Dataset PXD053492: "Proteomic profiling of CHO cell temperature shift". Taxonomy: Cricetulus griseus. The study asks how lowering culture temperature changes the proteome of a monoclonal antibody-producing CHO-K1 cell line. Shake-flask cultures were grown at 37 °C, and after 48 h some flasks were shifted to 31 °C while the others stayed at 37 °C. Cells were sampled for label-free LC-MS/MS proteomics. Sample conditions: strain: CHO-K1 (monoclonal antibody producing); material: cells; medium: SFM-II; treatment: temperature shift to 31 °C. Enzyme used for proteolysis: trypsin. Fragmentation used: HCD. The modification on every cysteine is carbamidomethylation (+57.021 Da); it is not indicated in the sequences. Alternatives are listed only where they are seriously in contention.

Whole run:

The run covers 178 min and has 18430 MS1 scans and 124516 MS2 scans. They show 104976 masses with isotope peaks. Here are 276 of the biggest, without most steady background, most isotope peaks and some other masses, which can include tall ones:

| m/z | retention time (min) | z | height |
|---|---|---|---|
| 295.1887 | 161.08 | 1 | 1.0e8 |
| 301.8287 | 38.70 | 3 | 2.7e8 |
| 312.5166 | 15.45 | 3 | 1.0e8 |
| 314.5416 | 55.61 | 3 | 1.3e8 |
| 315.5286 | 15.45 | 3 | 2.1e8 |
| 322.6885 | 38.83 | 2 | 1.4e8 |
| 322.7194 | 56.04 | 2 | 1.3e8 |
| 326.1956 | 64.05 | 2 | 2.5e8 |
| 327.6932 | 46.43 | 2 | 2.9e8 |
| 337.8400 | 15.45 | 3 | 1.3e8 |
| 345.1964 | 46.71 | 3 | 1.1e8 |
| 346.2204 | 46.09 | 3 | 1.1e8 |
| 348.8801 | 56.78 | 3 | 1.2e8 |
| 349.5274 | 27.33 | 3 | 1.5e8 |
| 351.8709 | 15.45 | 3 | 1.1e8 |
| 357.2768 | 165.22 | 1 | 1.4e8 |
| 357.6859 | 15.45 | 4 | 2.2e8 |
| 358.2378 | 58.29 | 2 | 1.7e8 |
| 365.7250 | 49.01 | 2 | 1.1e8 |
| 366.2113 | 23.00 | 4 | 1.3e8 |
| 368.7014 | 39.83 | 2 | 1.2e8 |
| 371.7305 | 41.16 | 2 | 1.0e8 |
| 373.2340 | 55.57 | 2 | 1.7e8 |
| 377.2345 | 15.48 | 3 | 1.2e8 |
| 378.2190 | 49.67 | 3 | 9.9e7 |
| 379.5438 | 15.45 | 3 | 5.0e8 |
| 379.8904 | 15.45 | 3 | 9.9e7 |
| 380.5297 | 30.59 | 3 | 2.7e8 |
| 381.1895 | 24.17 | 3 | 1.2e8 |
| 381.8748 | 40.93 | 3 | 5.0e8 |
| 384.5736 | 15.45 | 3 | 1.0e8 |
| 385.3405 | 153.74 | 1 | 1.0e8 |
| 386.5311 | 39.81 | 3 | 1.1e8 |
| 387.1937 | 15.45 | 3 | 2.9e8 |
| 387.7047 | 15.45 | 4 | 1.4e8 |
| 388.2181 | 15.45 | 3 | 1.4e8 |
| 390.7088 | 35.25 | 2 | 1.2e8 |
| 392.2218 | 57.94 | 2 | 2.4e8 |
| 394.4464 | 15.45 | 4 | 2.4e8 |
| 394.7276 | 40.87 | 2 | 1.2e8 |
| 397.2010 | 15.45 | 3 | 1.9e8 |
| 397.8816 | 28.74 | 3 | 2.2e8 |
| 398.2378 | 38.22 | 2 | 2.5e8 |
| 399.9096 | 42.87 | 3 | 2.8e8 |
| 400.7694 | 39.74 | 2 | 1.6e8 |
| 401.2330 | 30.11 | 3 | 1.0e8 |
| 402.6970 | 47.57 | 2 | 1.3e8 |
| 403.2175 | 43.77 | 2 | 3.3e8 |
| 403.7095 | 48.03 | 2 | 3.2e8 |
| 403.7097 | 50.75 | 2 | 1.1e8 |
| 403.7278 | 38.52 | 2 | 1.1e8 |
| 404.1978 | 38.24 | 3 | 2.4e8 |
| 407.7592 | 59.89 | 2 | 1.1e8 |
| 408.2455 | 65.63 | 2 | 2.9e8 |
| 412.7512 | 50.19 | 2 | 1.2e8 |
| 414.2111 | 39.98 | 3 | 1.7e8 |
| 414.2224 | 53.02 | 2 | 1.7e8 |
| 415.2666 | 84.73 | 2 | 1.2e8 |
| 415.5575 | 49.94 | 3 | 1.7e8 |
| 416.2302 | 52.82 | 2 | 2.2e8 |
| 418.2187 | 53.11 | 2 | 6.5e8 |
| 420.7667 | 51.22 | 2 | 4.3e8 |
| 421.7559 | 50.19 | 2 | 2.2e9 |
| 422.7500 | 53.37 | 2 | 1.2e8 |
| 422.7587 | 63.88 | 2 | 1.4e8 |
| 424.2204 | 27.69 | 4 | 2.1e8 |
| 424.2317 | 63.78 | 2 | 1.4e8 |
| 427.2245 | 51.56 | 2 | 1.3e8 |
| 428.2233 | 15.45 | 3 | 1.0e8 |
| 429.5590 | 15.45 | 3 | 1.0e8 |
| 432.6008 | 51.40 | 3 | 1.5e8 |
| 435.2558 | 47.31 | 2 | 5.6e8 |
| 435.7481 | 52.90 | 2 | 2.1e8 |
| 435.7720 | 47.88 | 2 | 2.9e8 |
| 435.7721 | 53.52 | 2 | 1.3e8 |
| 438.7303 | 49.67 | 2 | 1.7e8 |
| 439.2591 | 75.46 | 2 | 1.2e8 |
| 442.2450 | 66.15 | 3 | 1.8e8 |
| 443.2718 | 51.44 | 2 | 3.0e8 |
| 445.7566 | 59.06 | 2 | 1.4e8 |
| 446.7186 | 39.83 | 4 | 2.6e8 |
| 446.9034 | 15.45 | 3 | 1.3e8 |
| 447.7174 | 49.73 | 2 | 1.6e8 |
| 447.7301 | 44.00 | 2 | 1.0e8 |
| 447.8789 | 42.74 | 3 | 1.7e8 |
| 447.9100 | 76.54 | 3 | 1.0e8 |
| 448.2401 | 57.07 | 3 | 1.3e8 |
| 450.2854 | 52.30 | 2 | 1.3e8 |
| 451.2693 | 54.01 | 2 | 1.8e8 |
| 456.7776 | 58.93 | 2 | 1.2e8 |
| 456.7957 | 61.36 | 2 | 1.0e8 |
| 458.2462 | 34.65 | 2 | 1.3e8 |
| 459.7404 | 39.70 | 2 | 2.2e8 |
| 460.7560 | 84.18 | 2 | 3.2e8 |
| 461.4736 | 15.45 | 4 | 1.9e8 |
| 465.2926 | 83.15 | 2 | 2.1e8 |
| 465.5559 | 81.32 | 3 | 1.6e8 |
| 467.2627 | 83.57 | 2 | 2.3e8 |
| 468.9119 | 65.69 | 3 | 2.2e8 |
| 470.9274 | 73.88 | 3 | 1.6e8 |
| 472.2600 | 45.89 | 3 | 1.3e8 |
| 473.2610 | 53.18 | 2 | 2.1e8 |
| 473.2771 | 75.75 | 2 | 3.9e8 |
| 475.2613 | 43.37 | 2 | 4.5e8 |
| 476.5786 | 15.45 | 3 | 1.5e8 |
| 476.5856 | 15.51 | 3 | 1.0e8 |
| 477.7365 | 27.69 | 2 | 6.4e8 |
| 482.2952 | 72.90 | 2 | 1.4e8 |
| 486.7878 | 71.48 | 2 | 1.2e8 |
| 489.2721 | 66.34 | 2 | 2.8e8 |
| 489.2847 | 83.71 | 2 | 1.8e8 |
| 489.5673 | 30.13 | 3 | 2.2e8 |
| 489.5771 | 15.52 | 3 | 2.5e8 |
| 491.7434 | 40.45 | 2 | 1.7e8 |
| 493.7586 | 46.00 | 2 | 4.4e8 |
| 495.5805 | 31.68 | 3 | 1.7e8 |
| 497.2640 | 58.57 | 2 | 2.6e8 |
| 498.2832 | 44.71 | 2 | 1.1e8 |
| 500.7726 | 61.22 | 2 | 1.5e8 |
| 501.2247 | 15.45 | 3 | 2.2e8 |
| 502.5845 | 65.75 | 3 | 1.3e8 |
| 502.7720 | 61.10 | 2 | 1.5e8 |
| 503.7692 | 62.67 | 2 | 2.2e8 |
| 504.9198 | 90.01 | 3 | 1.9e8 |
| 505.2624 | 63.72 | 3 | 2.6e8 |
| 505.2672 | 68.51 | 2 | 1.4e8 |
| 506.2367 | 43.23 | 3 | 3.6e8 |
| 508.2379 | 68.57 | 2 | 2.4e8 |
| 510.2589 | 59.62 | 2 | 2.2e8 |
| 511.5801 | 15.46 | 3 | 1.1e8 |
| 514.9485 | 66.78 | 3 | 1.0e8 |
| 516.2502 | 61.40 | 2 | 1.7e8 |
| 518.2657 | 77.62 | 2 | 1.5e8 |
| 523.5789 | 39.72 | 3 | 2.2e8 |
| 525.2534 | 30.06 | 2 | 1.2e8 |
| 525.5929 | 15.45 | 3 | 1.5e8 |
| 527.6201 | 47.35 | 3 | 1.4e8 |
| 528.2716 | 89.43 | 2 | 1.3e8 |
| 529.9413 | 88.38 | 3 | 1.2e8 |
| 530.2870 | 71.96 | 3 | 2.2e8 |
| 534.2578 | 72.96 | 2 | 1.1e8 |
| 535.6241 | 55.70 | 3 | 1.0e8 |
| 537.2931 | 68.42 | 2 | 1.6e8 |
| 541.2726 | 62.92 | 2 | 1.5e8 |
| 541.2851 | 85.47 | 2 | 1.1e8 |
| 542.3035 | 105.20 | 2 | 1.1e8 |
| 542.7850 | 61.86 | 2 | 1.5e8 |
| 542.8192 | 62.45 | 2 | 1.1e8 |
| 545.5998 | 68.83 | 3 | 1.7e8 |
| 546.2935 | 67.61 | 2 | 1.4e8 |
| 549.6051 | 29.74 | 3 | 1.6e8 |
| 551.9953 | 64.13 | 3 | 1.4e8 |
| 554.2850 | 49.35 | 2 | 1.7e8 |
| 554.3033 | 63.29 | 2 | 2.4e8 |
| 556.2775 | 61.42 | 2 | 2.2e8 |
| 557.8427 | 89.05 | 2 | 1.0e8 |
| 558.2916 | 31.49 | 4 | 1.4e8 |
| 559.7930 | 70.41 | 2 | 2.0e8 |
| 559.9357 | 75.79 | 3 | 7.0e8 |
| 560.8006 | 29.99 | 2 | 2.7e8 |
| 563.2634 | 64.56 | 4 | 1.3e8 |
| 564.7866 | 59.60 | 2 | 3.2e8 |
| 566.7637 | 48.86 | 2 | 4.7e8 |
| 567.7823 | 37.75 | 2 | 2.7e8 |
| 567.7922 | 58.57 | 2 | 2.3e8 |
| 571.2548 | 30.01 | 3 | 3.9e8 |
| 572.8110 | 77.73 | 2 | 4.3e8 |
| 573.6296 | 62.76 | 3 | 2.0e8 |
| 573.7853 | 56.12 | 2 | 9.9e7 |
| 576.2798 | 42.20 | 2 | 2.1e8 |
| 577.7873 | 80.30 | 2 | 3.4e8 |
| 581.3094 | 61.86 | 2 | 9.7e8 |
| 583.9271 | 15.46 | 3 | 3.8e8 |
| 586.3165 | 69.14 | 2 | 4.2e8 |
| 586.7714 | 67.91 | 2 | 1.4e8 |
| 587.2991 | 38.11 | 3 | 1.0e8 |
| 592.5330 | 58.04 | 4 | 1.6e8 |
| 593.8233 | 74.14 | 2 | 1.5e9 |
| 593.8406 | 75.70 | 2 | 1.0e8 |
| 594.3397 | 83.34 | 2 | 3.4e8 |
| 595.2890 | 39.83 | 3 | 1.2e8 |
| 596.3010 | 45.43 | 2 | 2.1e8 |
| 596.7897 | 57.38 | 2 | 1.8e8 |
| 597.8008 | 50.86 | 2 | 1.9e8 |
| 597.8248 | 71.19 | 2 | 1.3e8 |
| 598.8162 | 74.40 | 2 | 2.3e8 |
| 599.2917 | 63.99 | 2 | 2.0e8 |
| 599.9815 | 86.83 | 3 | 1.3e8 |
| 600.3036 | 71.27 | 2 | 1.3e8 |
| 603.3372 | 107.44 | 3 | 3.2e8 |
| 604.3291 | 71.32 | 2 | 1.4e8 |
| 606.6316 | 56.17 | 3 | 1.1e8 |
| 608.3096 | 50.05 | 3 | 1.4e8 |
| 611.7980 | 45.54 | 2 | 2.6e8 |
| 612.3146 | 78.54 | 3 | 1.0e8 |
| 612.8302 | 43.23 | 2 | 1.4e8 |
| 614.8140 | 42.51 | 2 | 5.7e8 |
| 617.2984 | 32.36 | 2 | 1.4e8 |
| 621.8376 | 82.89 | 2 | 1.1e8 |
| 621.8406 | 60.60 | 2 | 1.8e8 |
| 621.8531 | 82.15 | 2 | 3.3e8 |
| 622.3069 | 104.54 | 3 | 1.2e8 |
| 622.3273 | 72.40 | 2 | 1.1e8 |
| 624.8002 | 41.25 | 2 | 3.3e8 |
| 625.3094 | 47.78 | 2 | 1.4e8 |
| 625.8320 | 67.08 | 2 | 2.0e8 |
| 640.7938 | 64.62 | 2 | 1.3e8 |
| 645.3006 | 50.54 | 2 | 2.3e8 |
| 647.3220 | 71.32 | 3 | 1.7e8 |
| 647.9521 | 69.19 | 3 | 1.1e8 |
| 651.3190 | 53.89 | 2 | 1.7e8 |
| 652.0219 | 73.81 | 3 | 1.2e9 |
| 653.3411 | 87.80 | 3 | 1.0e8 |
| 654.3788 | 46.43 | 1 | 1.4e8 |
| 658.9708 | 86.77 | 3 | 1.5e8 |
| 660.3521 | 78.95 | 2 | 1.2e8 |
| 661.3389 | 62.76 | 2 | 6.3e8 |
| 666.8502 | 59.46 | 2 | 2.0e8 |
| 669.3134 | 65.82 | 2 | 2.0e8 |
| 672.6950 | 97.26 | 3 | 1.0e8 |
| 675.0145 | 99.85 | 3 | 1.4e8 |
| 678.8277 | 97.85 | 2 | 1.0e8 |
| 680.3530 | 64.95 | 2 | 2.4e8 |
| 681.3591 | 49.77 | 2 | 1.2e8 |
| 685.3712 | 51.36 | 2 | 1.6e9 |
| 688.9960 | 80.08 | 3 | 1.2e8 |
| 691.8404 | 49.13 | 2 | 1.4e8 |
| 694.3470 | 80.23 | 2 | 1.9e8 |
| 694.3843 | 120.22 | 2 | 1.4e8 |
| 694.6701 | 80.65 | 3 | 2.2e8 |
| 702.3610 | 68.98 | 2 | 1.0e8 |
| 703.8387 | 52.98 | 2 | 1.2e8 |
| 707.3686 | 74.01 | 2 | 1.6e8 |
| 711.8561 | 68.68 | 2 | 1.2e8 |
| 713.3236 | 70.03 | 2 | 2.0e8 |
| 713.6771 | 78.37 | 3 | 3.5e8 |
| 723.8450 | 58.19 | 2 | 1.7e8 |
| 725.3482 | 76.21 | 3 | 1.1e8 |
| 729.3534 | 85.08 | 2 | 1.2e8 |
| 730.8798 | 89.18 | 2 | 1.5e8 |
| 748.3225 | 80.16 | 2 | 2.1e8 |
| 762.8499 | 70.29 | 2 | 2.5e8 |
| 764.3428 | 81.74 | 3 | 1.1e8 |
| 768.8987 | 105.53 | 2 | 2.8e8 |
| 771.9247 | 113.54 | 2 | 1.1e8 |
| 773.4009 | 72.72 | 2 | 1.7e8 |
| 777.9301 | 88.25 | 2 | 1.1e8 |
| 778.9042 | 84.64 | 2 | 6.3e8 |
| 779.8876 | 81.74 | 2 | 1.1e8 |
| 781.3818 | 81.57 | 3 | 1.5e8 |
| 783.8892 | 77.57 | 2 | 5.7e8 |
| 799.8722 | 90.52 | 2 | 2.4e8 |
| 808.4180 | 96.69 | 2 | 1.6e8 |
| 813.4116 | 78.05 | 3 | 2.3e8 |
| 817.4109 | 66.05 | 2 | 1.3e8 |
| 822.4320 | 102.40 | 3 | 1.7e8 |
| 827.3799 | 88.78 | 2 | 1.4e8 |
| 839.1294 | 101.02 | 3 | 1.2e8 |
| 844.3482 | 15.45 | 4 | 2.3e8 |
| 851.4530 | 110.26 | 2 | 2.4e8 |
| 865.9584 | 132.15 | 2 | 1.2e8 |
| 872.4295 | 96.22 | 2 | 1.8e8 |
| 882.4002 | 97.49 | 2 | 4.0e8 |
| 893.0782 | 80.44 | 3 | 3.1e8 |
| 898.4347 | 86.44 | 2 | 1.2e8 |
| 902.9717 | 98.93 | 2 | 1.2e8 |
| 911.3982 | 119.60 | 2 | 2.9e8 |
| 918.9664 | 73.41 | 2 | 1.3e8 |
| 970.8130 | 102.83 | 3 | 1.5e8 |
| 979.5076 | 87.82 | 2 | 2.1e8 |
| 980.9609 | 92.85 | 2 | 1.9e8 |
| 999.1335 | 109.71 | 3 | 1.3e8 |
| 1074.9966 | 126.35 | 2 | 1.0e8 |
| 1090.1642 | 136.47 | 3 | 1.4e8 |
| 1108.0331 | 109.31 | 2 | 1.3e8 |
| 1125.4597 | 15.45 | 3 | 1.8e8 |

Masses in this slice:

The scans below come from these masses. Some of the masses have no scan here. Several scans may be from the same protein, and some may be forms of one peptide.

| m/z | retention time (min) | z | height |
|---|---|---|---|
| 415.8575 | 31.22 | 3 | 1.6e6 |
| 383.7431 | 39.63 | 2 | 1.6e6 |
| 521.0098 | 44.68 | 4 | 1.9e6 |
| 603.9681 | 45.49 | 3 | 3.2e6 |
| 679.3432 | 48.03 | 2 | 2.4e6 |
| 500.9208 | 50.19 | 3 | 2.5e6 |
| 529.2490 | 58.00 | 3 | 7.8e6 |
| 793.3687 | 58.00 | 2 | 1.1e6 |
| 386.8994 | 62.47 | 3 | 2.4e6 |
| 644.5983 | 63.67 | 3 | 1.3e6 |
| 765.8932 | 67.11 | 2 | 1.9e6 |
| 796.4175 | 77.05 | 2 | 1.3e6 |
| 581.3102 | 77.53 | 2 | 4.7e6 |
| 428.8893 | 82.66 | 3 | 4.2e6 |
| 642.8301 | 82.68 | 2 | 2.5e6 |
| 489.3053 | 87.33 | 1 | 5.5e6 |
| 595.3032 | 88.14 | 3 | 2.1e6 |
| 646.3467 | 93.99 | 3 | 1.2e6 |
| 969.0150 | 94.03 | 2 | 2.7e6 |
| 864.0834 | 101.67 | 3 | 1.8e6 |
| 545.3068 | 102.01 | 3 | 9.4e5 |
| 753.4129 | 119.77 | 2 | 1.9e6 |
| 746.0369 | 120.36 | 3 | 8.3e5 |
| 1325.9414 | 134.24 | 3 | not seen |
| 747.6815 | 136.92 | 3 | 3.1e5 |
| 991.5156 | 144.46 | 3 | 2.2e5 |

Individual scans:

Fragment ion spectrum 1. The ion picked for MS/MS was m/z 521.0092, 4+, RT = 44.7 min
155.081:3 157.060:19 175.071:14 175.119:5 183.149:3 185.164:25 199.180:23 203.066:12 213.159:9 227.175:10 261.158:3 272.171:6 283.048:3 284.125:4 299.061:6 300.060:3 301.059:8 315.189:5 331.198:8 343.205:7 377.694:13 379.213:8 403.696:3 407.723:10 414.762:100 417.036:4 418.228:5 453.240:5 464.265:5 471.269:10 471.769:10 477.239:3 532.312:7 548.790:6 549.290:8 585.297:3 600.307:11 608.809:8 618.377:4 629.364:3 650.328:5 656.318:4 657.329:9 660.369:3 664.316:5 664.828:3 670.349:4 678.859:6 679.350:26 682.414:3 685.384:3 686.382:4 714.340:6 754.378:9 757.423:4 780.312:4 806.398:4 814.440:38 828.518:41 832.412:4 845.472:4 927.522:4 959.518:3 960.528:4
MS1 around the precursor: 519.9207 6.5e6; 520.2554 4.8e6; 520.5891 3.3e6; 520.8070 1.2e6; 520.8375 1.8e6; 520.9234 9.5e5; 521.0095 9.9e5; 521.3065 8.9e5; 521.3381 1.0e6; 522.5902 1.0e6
Fragment assignments: y1 +R 175.119 | y2 +P 272.171 | y3 +A 343.205 | y4 +Q 471.269 | y5 +E 600.307 | y6 +G 657.329 | y7 +P 754.378 | y7 2+ 377.694 | b5 585.297 | b6 +E 714.340 | b11 2+ 664.316
Peptide: DRVDVEKVEEQPGEQAPR
ID confidence: strong, 90%
Probably co-isolated: ILGPQGNTIK (2+, m/z 520.81): b2 227.175 | y6 660.369 | y7 757.423 | y8 814.440 | y9 927.522

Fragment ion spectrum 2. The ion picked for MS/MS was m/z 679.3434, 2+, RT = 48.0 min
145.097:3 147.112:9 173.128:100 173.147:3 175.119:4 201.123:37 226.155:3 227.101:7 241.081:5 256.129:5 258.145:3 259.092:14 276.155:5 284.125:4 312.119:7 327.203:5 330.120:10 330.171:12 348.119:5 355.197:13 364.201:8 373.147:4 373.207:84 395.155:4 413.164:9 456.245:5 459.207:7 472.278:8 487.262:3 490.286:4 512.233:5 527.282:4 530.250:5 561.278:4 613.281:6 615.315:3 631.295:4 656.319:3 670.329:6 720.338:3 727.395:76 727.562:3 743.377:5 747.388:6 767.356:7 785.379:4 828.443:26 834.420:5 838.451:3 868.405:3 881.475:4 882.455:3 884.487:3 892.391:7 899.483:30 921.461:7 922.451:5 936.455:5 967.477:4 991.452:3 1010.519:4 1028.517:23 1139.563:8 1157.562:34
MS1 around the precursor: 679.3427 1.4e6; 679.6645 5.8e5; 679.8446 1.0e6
Fragment assignments: y1 +K 147.112 | y2 +E 276.155 | y3 +P 373.207 | y4 +V 472.278 | y7 +PSA 727.395 | y7 2+ 364.201 | y8 +T 828.443 | y9 +A 899.483 | y10 +E 1028.517 | y11 +E 1157.562 | b2 +SI 201.123 | b4 +EE 459.207 | b5 +A 530.250 | b6 +T 631.295 | y2-H2O 258.145 | y3-H2O 355.197 | y9-H2O 881.475 | y9-NH3 882.455 | y10-H2O 1010.519 | y11-H2O 1139.563 | b5-H2O 512.233 | b6-H2O 613.281 | b9-H2O 868.405 | b10-H2O 967.477 | a2 173.128 | prec-H2O 2+ 670.329 | internal PE 227.101 | internal EE-H2O 241.081 | internal PSA 256.129 | internal EE 259.092
Peptide: SIEEATPSAVPEK
ID confidence: very strong, 99%

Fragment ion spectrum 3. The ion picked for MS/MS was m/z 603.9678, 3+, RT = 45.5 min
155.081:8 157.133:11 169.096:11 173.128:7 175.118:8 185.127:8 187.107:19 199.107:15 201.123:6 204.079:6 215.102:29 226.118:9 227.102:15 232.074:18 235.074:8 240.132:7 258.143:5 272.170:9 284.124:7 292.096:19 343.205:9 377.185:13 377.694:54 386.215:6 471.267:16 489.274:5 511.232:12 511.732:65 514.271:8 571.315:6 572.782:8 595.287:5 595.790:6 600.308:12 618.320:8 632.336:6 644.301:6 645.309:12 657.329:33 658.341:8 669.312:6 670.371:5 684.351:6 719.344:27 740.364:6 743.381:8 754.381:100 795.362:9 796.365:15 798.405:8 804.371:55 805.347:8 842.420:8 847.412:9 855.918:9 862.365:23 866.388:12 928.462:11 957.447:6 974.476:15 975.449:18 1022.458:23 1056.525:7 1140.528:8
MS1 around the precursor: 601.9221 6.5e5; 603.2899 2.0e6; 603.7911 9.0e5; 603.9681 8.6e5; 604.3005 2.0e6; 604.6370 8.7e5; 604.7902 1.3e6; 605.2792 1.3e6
Compared with scan 1, the neutral mass is about 271.13 Da lighter. The peaks in common include that scan's y1, y2, y3, y4, y5, y6, y7 and y7 2+.
Fragment assignments: y1 +R 175.118 | y2 +P 272.170 | y3 +A 343.205 | y4 +Q 471.267 | y5 +E 600.308 | y6 +G 657.329 | y7 +P 754.381 | y7 2+ 377.694 | y10 +EEQ 1140.528 | y12 2+ +KV 684.351 | y14 2+ +VE 798.405 | y15 2+ +D 855.918 | b2 +VD 215.102 | b5 +VEK 571.315 | b6 +V 670.371 | b8 +EE 928.462 | b9 +Q 1056.525 | y13-NH3 2+ 740.364 | y15-NH3 2+ 847.412 | a2 187.107 | internal PGE 284.124
Peptide: VDVEKVEEQPGEQAPR
ID confidence: very strong, 99%
Probably co-isolated: ACLGCMGAGPGR (2+, m/z 603.76): b2 232.074 | y4 386.215 | y6 514.271 | y7 645.309 | y8 805.347 | y9 862.365 | y10 975.449

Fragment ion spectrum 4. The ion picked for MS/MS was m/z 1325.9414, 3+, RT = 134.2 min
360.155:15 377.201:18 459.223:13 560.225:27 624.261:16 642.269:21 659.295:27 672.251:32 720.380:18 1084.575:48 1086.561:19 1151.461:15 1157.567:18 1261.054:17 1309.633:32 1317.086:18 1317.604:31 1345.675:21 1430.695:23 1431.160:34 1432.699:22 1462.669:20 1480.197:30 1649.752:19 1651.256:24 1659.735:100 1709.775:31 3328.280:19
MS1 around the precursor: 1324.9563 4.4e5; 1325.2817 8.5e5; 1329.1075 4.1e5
Fragment assignments: -
Peptide: not identified

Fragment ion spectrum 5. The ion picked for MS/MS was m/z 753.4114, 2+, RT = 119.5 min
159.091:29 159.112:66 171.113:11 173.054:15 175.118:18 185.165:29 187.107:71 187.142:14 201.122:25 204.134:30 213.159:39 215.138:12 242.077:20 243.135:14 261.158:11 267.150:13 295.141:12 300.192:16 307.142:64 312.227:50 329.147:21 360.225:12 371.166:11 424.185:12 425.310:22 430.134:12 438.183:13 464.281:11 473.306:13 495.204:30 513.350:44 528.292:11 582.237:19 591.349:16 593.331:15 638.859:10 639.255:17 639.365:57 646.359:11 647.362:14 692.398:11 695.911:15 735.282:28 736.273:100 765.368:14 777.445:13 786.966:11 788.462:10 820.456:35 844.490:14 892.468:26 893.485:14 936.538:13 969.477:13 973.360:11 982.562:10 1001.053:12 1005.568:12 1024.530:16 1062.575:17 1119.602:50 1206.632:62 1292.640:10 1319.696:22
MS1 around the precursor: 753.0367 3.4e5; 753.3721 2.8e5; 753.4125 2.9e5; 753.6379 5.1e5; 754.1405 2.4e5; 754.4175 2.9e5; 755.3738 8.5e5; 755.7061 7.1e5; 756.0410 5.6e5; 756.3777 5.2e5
Fragment assignments: y2 +GK 204.134 | y4 +FI 464.281 | y5 +E 593.331 | y7 +AL 777.445 | y8 +D 892.468 | y9 +L 1005.568 | y10 +G 1062.575 | y11 +G 1119.602 | y12 +S 1206.632 | y13 +L 1319.696 | b2 +SV 187.107 | b3 +L 300.192 | b11-H2O 1024.530 | a2 159.112
Peptide: SVLSGGLDALEFIGK
ID confidence: strong, 85%
Other contenders: SVISGGLDALEFIGK (very weak, 10%)
Leucine and isoleucine cannot be told apart here.

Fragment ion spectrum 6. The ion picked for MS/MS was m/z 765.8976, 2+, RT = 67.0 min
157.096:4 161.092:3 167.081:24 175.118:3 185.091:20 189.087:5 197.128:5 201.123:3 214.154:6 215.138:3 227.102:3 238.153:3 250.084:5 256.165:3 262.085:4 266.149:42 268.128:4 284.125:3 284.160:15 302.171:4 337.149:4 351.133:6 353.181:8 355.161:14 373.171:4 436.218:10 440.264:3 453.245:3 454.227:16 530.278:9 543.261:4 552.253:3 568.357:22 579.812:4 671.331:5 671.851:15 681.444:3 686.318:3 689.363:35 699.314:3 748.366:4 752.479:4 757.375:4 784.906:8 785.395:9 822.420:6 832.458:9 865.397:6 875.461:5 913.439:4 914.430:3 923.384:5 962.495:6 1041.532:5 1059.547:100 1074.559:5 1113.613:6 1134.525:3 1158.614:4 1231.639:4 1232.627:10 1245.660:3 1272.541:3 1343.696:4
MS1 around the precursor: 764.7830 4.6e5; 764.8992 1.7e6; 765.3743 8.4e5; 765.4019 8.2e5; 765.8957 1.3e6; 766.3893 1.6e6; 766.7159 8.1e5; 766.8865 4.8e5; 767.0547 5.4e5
Fragment assignments: y6 689.363 | y8 +SV 875.461 | y9 +S 962.495 | y10 +P 1059.547 | y10 2+ 530.278 | y11 +V 1158.614 | y11 2+ 579.812 | y13 2+ +PS 671.851 | b2 +ST 189.087 | b4 +PS 373.171 | y10-H2O 1041.532 | b3-H2O 268.128 | b4-H2O 355.161 | b5-H2O 454.227 | a2 161.092 | prec-NH3 2+ 757.375 | internal PS-CO 157.096 | internal PS-H2O 167.081 | internal PS 185.091 | internal VP 197.128 | internal PSV-H2O 266.149 | internal PSV 284.160 | internal PSMVQ 543.261
Peptide: STPSVPSSVPSMVQK
ID confidence: strong, 90%

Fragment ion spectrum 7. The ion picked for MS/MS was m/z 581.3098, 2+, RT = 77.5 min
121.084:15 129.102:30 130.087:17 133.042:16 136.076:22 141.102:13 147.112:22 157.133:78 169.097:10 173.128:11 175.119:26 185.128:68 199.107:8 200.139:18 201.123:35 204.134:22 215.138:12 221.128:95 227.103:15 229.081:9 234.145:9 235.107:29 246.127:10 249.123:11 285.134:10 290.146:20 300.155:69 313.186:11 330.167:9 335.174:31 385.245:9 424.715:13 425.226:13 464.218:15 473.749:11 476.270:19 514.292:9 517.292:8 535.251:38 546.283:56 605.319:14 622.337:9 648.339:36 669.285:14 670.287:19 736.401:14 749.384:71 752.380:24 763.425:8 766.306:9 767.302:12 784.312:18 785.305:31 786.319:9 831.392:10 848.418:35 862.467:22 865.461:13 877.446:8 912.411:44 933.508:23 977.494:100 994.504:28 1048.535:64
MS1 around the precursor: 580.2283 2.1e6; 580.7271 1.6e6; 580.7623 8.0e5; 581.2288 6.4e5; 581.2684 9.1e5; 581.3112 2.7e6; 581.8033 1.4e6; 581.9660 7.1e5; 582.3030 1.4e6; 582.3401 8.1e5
Fragment assignments: y1 +K 147.112 | y2 +G 204.134 | y3 +M 335.174 | y4 +E 464.218 | y5 +A 535.251 | y6 +L 648.339 | y7 +T 749.384 | y8 +L 862.467 | y9 +D 977.494 | y10 +A 1048.535 | b2 +IA 185.128 | b3 +D 300.155 | y1-H2O 129.102 | y1-NH3 130.087 | a2 157.133 | internal LT 215.138 | internal DLT 330.167
Peptide: IADLTLAEMGK
ID confidence: very strong, 99%

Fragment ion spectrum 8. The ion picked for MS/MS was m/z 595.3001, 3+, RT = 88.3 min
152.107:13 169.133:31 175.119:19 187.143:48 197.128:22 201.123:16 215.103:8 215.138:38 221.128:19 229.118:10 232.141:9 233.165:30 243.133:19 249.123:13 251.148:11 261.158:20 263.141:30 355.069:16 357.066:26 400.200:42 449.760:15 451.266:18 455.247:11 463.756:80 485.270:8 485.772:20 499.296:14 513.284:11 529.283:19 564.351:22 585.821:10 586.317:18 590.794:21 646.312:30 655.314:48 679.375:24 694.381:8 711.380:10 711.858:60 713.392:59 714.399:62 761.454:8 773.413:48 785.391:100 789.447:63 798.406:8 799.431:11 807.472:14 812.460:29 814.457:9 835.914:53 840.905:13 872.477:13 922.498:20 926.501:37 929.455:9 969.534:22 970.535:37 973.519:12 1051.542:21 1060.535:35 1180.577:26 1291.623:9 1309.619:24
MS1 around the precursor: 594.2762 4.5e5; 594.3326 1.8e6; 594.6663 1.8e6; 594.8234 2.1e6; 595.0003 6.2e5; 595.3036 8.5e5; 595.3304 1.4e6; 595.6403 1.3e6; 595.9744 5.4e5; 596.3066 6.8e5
Fragment assignments: y1 +R 175.119 | y3 +YI 451.266 | y4 +L 564.351 | y5 +D 679.375 | y6 +K 807.472 | y7 +D 922.498 | y8 +E 1051.542 | y9 +E 1180.577 | y9 2+ 590.794 | y10 +E 1309.619 | y10 2+ 655.314 | y11 2+ +L 711.858 | y12 2+ +F 785.391 | y13 2+ +T 835.914 | b2 +LT 215.138 | y10-H2O 1291.623 | y10-H2O 2+ 646.312 | b2-H2O 197.128 | b5-H2O 586.317 | a2 187.143 | internal DL-CO 201.123 | internal TF-CO 221.128 | internal DL 229.118 | internal FL-CO 233.165 | internal LE 243.133 | internal TF 249.123 | internal FL 261.158
Peptide: LTFLEEEDKDLYIR
ID confidence: strong, 90%
Probably co-isolated: RTGAIVDVPVGEELLGR (3+, m/z 594.33): y2 232.141 | b5 499.296 | b7 713.392 | y7 773.413 | b8 812.460 | y8 872.477 | y9 969.534

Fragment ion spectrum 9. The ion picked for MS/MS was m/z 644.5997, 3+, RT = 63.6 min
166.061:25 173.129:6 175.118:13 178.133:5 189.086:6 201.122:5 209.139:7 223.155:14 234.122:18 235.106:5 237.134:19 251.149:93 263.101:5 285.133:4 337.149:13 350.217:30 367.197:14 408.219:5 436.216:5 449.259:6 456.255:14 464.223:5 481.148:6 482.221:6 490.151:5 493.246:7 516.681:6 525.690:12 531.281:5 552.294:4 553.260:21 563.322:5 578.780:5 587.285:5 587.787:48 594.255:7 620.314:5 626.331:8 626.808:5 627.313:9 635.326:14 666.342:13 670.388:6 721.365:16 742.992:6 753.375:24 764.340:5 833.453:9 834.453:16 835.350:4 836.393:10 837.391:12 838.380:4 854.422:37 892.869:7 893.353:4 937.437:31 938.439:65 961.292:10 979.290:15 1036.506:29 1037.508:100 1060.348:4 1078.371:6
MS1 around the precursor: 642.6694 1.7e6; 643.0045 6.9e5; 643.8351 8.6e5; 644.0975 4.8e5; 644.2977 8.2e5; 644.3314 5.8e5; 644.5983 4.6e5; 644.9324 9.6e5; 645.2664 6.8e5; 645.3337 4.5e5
Fragment assignments: y3 +GYK 367.197 | y4 +D 482.221 | y5 +A 553.260 | y6 +L 666.342 | y7 +S 753.375 | y8 +T 854.422 | y15 2+ 835.350 | y16 2+ +D 892.869 | b2 +FD 263.101 | b8 979.290 | b8 2+ 490.151 | b9 +V 1078.371 | b16 2+ 893.353 | y4-H2O 464.223 | y8-NH3 837.391 | b8-H2O 961.292 | b8-H2O 2+ 481.148 | b9-H2O 1060.348 | a2 235.106
Peptide: FDGCHCDSVTSLADGYK
ID confidence: very strong, 99%

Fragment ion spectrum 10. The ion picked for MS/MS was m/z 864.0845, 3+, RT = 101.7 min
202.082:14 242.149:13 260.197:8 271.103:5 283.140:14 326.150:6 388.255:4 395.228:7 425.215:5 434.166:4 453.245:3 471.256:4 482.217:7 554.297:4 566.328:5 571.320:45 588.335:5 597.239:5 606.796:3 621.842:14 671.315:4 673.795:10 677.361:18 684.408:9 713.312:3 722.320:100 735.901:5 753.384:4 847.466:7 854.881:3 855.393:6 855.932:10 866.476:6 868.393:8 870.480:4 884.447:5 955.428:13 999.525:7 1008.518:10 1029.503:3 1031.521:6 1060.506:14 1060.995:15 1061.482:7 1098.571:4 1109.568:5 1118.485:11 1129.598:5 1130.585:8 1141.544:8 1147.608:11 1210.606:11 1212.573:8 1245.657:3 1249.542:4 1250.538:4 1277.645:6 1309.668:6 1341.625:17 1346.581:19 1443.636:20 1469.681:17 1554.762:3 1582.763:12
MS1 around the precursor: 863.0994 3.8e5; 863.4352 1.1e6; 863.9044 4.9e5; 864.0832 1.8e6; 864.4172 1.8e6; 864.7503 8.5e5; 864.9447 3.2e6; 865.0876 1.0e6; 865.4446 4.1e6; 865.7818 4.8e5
Fragment assignments: y3 +CFR 482.217 | y4 +D 597.239 | y7 +GTI 868.393 | y8 +S 955.428 | y9 +Y 1118.485 | y10 +M 1249.542 | y11 +P 1346.581 | y11 2+ 673.795 | y12 +P 1443.636 | y12 2+ 722.320 | y19 2+ 1060.506 | b2 +LQ 242.149 | b4 +TQ 471.256 | b11 1147.608 | y12-H2O 2+ 713.312 | y15-NH3 2+ 854.881 | b4-H2O 453.245 | b8-H2O 847.466 | b11-H2O 1129.598 | b11-NH3 1130.585 | internal PGQ 283.140 | internal PPM 326.150 | internal PPSL 395.228 | y10 M+1 1250.538
Peptide: LQTQPPSLPGQPPMYSGTIDCFR
ID confidence: strong, 90%

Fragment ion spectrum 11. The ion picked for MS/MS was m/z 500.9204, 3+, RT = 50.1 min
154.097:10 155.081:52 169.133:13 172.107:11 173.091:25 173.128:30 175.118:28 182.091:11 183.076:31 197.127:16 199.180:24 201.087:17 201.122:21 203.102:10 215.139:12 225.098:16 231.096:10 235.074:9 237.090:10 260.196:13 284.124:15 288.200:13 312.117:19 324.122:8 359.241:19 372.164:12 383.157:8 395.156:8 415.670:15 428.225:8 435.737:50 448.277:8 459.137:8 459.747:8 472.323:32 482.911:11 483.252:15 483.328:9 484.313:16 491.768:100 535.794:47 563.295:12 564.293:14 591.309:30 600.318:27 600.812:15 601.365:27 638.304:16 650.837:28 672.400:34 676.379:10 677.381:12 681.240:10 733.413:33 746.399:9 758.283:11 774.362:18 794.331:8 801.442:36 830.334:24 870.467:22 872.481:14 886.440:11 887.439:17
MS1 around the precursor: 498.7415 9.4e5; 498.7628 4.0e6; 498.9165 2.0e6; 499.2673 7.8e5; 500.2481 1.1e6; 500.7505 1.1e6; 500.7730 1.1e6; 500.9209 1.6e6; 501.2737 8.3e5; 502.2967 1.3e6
Fragment assignments: y2 +LK 260.196 | y4 +ST 448.277 | y6 +DI 676.379 | y7 +G 733.413 | y8 +H 870.467 | y8 2+ 435.737 | y10 2+ +SL 535.794 | y11 2+ +E 600.318 | y12 2+ +T 650.837 | b2 +EA 201.087 | y11-H2O 2+ 591.309 | b2-H2O 183.076 | b3-H2O 284.124 | a2 173.091
Peptide: EATESLHGDISTLK
ID confidence: very strong, 99%
Probably co-isolated: QAEAELALR (2+, m/z 500.77): y1 175.118 | y2 288.200 | y3 359.241 | y4 472.323 | y5 601.365 | y6 672.400 | y7 801.442 | y8 872.481

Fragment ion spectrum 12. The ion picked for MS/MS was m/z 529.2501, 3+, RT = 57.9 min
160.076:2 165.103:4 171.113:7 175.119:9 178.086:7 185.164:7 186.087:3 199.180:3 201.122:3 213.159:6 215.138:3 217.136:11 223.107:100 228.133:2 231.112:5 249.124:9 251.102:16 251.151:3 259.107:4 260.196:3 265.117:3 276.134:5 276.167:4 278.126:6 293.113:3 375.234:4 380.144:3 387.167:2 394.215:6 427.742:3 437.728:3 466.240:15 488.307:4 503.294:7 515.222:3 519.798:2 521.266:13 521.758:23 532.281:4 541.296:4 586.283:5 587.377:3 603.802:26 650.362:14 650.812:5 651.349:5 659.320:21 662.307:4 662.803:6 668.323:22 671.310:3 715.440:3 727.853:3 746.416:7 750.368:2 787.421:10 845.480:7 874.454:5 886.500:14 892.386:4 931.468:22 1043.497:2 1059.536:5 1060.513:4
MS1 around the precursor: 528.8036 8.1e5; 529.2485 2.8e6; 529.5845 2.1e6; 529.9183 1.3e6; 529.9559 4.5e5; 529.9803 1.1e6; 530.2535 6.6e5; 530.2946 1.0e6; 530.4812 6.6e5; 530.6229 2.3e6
Fragment assignments: y1 +R 175.119 | y2 +T 276.167 | y3 +V 375.234 | y4 +Q 503.294 | y5 +F 650.362 | y6 +H 787.421 | y6 2+ 394.215 | y7 +S 874.454 | y7 2+ 437.728 | y8 +G 931.468 | y8 2+ 466.240 | y9 +Q 1059.536 | y10 2+ +F 603.802 | y11 2+ +E 668.323 | b2 +SY 251.102 | b3 +E 380.144 | y9-H2O 2+ 521.266 | y9-NH3 2+ 521.758 | y11-H2O 2+ 659.320 | a2 223.107 | internal QG 186.087 | internal VT 201.122 | internal QV 228.133 | internal YE-CO 265.117 | internal FQ 276.134 | internal YE 293.113
Peptide: SYEFQGSHFQVTR
ID confidence: very strong, 99%

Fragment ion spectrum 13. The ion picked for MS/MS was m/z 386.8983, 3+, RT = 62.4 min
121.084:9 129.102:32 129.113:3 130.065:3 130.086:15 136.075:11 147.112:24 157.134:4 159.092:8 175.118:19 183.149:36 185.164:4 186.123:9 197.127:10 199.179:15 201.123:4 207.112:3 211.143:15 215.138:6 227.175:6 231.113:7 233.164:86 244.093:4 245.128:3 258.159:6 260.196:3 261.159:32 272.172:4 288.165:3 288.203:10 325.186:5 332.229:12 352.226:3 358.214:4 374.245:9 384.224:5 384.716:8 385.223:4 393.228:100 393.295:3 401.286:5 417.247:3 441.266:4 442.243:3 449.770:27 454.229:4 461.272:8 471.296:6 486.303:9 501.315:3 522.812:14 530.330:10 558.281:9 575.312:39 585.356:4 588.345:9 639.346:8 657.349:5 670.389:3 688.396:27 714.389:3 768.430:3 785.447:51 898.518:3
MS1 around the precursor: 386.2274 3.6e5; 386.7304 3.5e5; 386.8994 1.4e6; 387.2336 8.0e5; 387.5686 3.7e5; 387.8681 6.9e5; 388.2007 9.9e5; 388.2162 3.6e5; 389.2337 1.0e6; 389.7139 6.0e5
Fragment assignments: y1 +K 147.112 | y3 +GK 332.229 | y4 +E 461.272 | y5 +N 575.312 | y6 +I 688.396 | y7 +P 785.447 | y7 2+ 393.228 | y8 2+ +L 449.770 | b2 +FI 261.159 | b3 +L 374.245 | b4 +P 471.296 | y1-H2O 129.102 | y1-NH3 130.086 | y5-NH3 558.281 | y6-H2O 670.389 | y7-NH3 768.430 | y7-H2O 2+ 384.224 | y7-NH3 2+ 384.716 | a2 233.164 | internal LP-CO 183.149 | internal GK 186.123 | internal IL-CO 199.179 | internal LP 211.143 | internal IL 227.175 | internal NE 244.093 | internal PIN 325.186 | internal PINE 454.229 | internal PINEGK 639.346
Peptide: FILPINEGKK
ID confidence: very strong, 99%

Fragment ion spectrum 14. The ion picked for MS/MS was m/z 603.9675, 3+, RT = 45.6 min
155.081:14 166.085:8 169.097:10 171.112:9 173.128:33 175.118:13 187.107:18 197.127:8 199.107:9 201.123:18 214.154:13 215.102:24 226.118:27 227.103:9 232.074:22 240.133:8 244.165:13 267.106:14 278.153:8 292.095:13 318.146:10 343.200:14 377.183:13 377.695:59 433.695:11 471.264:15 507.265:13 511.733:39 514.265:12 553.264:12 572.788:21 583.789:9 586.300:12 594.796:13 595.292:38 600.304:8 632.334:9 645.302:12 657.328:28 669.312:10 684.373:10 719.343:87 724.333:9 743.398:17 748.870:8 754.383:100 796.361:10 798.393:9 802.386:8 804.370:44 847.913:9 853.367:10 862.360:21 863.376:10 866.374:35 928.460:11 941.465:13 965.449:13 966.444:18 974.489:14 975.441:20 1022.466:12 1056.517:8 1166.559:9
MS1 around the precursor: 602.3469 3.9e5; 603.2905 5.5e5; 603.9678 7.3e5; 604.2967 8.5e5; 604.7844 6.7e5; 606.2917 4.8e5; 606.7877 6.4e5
Same precursor as scan 3 and at about the same time. Recurring here: scan 3's b8, b9, y1, y4, y5, y6, y7 and y7 2+.
Fragment assignments: y1 +R 175.118 | y4 +QAP 471.264 | y5 +E 600.304 | y6 +G 657.328 | y7 +P 754.383 | y7 2+ 377.695 | y13 2+ 748.870 | b2 +VD 215.102 | b8 928.460 | b9 +Q 1056.517 | a2 187.107
Peptide: VDVEKVEEQPGEQAPR
ID confidence: very strong, 99%
Probably co-isolated: ATAVM(+15.99)PDGQFR (2+, m/z 604.79): y4 507.265 | y6 719.343 | y7 866.374 | y8 965.449

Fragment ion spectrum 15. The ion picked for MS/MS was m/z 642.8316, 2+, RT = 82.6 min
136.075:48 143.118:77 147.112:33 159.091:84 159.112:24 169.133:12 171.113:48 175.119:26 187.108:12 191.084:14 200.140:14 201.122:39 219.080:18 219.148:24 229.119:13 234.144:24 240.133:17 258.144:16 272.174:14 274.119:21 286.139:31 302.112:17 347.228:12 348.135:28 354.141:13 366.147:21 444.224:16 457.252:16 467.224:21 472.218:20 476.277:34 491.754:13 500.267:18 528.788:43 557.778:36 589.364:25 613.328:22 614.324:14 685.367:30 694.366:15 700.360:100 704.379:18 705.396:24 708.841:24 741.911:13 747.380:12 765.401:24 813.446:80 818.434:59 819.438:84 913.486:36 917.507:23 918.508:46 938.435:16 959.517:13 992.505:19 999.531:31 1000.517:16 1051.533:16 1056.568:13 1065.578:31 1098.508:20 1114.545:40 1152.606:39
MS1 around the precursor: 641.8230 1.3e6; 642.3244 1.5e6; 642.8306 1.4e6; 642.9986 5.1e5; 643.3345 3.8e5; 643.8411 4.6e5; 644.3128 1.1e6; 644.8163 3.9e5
Fragment assignments: y1 +K 147.112 | y2 +S 234.144 | y3 +L 347.228 | y5 +HE 613.328 | y6 +S 700.360 | y7 +L 813.446 | y8 +W 999.531 | y8 2+ 500.267 | y9 +D 1114.545 | y9 2+ 557.778 | y10 2+ +L 614.324 | b2 +GL 171.113 | b3 +D 286.139 | b4 +W 472.218 | b8 938.435 | y8-NH3 2+ 491.754 | a2 143.118 | a3 258.144 | a4 444.224 | internal LS 201.122 | internal LD 229.119 | internal DW-CO 274.119 | internal DW 302.112 | internal SHE 354.141 | internal LSHE 467.224 | immonium W 159.091
Peptide: GLDWLSHELSK
ID confidence: very strong, 99%

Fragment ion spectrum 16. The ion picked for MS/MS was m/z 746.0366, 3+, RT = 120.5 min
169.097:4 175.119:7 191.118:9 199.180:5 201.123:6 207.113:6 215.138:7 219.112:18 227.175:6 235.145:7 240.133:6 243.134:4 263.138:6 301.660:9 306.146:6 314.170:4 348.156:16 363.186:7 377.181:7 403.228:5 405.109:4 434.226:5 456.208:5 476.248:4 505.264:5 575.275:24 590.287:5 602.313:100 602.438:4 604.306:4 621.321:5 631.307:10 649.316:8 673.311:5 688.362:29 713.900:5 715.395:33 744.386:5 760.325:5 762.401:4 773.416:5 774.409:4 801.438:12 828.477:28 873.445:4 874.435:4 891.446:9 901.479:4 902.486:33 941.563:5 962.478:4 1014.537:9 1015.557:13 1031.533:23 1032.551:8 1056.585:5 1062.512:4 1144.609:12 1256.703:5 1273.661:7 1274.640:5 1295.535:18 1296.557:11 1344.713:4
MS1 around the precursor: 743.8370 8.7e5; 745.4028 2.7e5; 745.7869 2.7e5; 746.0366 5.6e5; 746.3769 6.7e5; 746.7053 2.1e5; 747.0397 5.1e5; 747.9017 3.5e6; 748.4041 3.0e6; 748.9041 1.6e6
Fragment assignments: -
Peptide: unidentified
Seems to contain ions of: FAELETILGDIDR (2+, m/z 746.38): y1 175.119 | b2 219.112 | b3 348.156 | y3 403.228 | y5 575.275 | y6 688.362 | y9 1031.533 | y11 1273.661

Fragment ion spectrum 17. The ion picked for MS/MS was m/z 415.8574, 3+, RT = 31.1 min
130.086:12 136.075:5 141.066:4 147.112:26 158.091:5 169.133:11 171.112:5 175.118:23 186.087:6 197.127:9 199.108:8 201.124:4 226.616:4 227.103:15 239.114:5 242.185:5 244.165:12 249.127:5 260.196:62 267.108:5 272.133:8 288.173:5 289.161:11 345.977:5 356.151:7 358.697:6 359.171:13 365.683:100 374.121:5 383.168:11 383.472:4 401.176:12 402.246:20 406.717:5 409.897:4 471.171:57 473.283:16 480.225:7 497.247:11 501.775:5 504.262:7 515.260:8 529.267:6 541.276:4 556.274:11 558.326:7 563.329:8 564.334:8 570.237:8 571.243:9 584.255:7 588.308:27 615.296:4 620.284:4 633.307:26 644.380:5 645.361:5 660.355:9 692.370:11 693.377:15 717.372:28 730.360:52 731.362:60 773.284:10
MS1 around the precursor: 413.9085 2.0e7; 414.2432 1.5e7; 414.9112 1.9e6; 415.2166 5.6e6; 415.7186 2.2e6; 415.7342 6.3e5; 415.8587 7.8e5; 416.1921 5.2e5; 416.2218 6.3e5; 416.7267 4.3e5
Fragment assignments: y1 +R 175.118 | y2 +N 289.161 | y3 +L 402.246 | y4 +A 473.283 | y5 +D 588.308 | b3 +ERD 401.176 | b6 +PCD 773.284 | y1-NH3 158.091 | y2-NH3 272.133 | b3-H2O 383.168 | b4-H2O 480.225
Peptide: ERDPCDALNR
ID confidence: very strong, 99%
Probably co-isolated: VPEEDLK (2+, m/z 415.22): y1 147.112 | b2 197.127 | y2 260.196 | y4 504.262 | b5 570.237 | y5 633.307 | y6 730.360

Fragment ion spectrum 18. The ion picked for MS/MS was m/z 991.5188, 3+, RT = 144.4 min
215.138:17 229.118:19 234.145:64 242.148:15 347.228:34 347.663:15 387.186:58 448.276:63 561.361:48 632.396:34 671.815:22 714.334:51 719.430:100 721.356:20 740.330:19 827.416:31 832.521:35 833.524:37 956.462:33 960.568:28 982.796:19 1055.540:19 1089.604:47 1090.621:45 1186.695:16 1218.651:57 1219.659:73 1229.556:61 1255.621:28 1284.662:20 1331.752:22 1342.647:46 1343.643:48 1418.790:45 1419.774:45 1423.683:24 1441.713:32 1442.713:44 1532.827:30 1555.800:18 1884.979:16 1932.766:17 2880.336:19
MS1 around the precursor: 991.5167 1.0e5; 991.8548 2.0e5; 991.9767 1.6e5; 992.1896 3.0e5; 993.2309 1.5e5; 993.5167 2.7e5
Fragment assignments: y2 +SK 234.145 | y3 +L 347.228 | y4 +T 448.276 | y5 +L 561.361 | y6 +A 632.396 | y7 +S 719.430 | y8 +L 832.521 | y9 +Q 960.568 | y10 +E 1089.604 | y11 +E 1218.651 | y12 +L 1331.752 | y13 +S 1418.790 | b4 387.186 | b7 +PTE 714.334 | b8 +L 827.416 | b9 +E 956.462 | b12 +SEG 1229.556 | b13 +L 1342.647 | b14 +V 1441.713 | y24-H2O 2+ 1284.662 | b14-H2O 1423.683 | internal LT 215.138 | internal LD 229.118 | internal QL 242.148 | y8 M+1 833.524 | y11 M+1 1219.659 | b13 M+1 1343.643 | b14 M+1 1442.713
Peptide: SALDPTELESEGLVLSLEEQLSALTLSK
ID confidence: very strong, 99%

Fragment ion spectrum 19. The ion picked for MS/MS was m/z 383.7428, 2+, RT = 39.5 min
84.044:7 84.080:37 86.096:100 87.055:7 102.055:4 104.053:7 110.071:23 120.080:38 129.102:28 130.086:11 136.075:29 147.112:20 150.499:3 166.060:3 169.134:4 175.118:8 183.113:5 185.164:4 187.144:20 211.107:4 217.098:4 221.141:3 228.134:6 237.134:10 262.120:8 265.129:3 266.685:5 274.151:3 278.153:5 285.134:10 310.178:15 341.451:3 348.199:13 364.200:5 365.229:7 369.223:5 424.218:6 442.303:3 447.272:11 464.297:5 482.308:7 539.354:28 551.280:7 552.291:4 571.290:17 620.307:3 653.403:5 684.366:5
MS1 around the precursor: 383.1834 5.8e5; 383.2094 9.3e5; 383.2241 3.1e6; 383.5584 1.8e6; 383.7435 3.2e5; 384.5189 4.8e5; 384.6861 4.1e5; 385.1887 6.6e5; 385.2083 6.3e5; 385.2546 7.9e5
Fragment assignments: y1 +K 147.112 | y4 +PVV 442.303 | y5 +P 539.354 | y6 +N 653.403 | b2 +IN 228.134 | y1-H2O 129.102 | y1-NH3 130.086 | b2-NH3 211.107 | immonium K-NH3 84.080 | immonium L/I 86.096 | immonium N 87.055
Peptide: INPPVVK
ID confidence: strong, 90%
Probably co-isolated: KVHVIFNYK (3+, m/z 383.22): y2 310.178 | b3 365.229 | y3 424.218 | b4 464.297 | y4 571.290 | y5 684.366

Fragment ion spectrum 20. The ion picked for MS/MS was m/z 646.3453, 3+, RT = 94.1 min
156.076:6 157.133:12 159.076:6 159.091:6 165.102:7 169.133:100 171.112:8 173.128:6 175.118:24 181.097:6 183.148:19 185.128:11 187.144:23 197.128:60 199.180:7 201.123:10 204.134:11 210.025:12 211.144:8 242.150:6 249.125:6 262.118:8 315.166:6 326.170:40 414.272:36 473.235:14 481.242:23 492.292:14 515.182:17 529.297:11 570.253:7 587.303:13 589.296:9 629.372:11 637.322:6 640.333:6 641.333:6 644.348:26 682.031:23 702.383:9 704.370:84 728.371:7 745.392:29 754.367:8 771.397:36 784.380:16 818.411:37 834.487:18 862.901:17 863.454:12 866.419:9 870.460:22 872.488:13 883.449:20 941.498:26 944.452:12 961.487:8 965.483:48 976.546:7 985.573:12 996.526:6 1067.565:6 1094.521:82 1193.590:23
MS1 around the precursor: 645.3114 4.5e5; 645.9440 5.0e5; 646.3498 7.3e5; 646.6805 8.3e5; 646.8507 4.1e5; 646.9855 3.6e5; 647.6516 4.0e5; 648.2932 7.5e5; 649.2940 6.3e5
Fragment assignments: y2 +GK 204.134 | y4 +PL 414.272 | y5 +D 529.297 | y7 +NQ 771.397 | y8 +V 870.460 | y9 +A 941.498 | b2 +AL 185.128 | b7 784.380 | b8 +V 883.449 | b9 +I 996.526 | b10 +A 1067.565 | y6-NH3 640.333 | y7-NH3 754.367 | b8-NH3 866.419 | a2 157.133
Peptide: ALLQNEDVIAVNQDPLGK
ID confidence: very strong, 99%

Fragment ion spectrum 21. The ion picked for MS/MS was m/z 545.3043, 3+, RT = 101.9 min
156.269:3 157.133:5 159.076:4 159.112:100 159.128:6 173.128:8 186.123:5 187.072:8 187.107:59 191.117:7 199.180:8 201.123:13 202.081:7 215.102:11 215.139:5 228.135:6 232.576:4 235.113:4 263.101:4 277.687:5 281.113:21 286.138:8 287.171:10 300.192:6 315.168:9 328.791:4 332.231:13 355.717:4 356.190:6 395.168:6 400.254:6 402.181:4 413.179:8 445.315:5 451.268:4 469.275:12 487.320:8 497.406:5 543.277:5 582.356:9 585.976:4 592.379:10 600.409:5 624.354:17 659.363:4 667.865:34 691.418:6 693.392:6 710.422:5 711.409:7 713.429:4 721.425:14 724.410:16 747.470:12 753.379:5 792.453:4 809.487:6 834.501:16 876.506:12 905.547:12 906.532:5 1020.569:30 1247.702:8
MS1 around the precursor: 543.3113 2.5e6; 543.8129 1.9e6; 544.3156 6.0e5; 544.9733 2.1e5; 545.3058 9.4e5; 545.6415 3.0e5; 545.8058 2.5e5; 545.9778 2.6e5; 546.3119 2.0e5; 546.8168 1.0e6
Against scan 5, the neutral mass is about 128.08 Da heavier. Recurring here: that scan's b2 and b3. Moved by the same mass: that scan's y4 to 592.379 (y5 here), y5 to 721.425 (y6 here), y7 to 905.547 (y8 here), y8 to 1020.569 (y9 here), y11 to 1247.702 (y12 here).
Fragment assignments: y3 +GKK 332.231 | y4 +I 445.315 | y5 +F 592.379 | y6 +E 721.425 | y7 +L 834.501 | y8 +A 905.547 | y9 +D 1020.569 | y12 +GGL 1247.702 | y12 2+ 624.354 | y13 2+ +S 667.865 | y14 2+ +L 724.410 | b2 +SV 187.107 | b3 +L 300.192 | y13-NH3 2+ 659.363 | a2 159.112 | internal DA-CO 159.076 | internal LS-CO 173.128 | internal GK 186.123 | internal DA 187.072 | internal LS 201.123 | internal SGG 202.081 | internal GGL 228.135 | internal GLD 286.138 | internal LSGG 315.168
Peptide: SVLSGGLDALEFIGKK
ID confidence: moderate, 80%
Other contenders: SVISGGLDALEFIGKK (very weak, 10%)
Leucine and isoleucine cannot be told apart here.

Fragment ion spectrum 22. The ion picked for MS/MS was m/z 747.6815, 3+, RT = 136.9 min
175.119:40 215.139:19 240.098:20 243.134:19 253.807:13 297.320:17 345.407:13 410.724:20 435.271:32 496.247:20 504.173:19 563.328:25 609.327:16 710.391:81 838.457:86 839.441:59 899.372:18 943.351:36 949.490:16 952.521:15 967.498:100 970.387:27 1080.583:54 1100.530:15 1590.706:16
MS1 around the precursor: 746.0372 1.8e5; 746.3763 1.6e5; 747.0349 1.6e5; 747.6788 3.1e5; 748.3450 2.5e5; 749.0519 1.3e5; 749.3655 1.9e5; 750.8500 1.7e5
Fragment assignments: y1 +R 175.119 | y3 +FI 435.271 | y4 +Q 563.328 | y5 +F 710.391 | y6 +Q 838.457 | y7 +E 967.498 | y8 +L 1080.583 | b4 504.173 | b7 +FYE 943.351 | y7-H2O 949.490 | internal LE-CO 215.139 | internal LE 243.134
Peptide: MENEFYEFALEQFQFIR
ID confidence: very strong, 99%

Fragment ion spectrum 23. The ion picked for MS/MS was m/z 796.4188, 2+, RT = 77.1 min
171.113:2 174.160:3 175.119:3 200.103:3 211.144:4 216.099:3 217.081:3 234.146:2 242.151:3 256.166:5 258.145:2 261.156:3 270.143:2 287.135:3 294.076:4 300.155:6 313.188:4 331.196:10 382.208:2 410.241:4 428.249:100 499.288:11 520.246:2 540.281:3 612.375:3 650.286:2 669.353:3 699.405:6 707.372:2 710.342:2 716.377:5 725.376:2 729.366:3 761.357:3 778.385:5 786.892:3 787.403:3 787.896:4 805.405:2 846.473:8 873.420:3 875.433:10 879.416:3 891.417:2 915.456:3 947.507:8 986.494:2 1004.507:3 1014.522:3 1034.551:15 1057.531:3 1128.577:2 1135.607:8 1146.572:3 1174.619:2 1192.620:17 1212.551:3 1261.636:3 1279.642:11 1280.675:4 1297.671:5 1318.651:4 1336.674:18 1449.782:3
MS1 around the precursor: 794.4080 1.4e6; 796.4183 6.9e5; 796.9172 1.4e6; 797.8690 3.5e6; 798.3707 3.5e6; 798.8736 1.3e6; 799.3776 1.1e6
Fragment assignments: y2 +SK 234.146 | y3 +P 331.196 | y4 +P 428.249 | y5 +A 499.288 | y6 +L 612.375 | y7 +S 699.405 | y8 +F 846.473 | y9 +T 947.507 | y10 +S 1034.551 | y11 +T 1135.607 | y12 +G 1192.620 | y13 +S 1279.642 | y14 +G 1336.674 | y15 +L 1449.782 | y15 2+ 725.376 | b3 +AAL 256.166 | b4 +G 313.188 | b14 1261.636 | y4-H2O 410.241 | y12-H2O 1174.619 | y14-H2O 1318.651 | y15-H2O 2+ 716.377 | b5-H2O 382.208 | b7-H2O 540.281 | b10-H2O 875.433 | b13-H2O 1146.572 | prec-H2O 2+ 787.403 | prec-NH3 2+ 787.896 | internal LG 171.113 | internal ALG 242.151 | internal LGS 258.145
Peptide: AALGSGTSTFSLAPPSK
ID confidence: very strong, 99%

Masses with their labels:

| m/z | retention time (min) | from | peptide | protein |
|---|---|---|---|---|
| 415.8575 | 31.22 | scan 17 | ERDPCDALNR | Pyridoxal-dependent decarboxylase domain-containing protein 1 (A0A061IPF9) |
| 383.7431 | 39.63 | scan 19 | INPPVVK | Nup214 |
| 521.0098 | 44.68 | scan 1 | DRVDVEKVEEQPGEQAPR | Hdgfl2 |
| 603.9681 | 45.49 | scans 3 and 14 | VDVEKVEEQPGEQAPR | Hdgfl2 |
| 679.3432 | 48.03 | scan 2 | SIEEATPSAVPEK | Nup214 |
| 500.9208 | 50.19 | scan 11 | EATESLHGDISTLK | Nup214 |
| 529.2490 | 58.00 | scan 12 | SYEFQGSHFQVTR | Dipeptidyl peptidase 3 (A0A061IAX6) |
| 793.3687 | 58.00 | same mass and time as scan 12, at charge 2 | SYEFQGSHFQVTR | Dipeptidyl peptidase 3 (A0A061IAX6) |
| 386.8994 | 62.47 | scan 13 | FILPINEGKK | Sbds |
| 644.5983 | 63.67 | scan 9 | FDGCHCDSVTSLADGYK | Gla |
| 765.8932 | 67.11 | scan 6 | STPSVPSSVPSMVQK | Nup214 |
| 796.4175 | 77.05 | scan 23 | AALGSGTSTFSLAPPSK | Nup214 |
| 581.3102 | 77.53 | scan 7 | IADLTLAEMGK | Pyridoxal-dependent decarboxylase domain-containing protein 1 (A0A061IPF9) |
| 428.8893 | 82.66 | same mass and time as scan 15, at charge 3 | GLDWLSHELSK | Arf5 |
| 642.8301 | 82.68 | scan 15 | GLDWLSHELSK | Arf5 |
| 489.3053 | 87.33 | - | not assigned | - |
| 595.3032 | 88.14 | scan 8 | LTFLEEEDKDLYIR | Dipeptidyl peptidase 3 (A0A061IAX6) |
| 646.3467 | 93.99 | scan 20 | ALLQNEDVIAVNQDPLGK | Gla |
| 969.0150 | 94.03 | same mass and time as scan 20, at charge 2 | ALLQNEDVIAVNQDPLGK | Gla |
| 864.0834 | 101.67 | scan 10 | LQTQPPSLPGQPPMYSGTIDCFR | cAMP-dependent protein kinase type II-alpha regulatory subunit (A0A061I570) |
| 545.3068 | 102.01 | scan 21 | SVLSGGLDALEFIGKK (I or L uncertain) | Protein Noxp20-like protein (A0A061IKC7) |
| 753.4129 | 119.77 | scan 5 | SVLSGGLDALEFIGK | Protein Noxp20-like protein (A0A061IKC7) |
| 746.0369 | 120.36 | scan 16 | not assigned | - |
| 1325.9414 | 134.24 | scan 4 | not assigned | - |
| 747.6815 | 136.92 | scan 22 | MENEFYEFALEQFQFIR | HS2ST1 |
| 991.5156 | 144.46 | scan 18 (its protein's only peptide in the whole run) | SALDPTELESEGLVLSLEEQLSALTLSK | Ttf2 (rests on one peptide) |

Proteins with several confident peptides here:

- Scans 1, 3 and 14: 2 peptides of Hepatoma-derived growth factor-related protein 2 (Hdgfl2, A0A8C2LZQ2). These scans cover residues 563-580 of its 666 residues.
- Scans 2, 6, 11, 19 and 23: 5 peptides of Nuclear pore complex protein Nup214 (Nup214, A0A9J7JWP6). These scans cover residues 510-526, 648-662, 666-672, 753-766 and 1494-1506 of its 2079 residues.
- Scans 5 and 21: 2 peptides of Protein Noxp20-like protein (H671_1g2465, A0A061IKC7). These scans cover residues 264-279 of its 610 residues.
- Scans 7 and 17: 2 peptides of Pyridoxal-dependent decarboxylase domain-containing protein 1 (H671_1g2072, A0A061IPF9). These scans cover residues 8-18 and 421-430 of its 805 residues.
- Scans 8 and 12: 2 peptides of Dipeptidyl peptidase 3 (H671_3g10129, A0A061IAX6). These scans cover residues 261-273 and 449-462 of its 763 residues.
- Scans 9 and 20: 2 peptides of Alpha-galactosidase (Gla, A0A8C2QMJ7). These scans cover residues 171-187 and 311-328 of its 422 residues.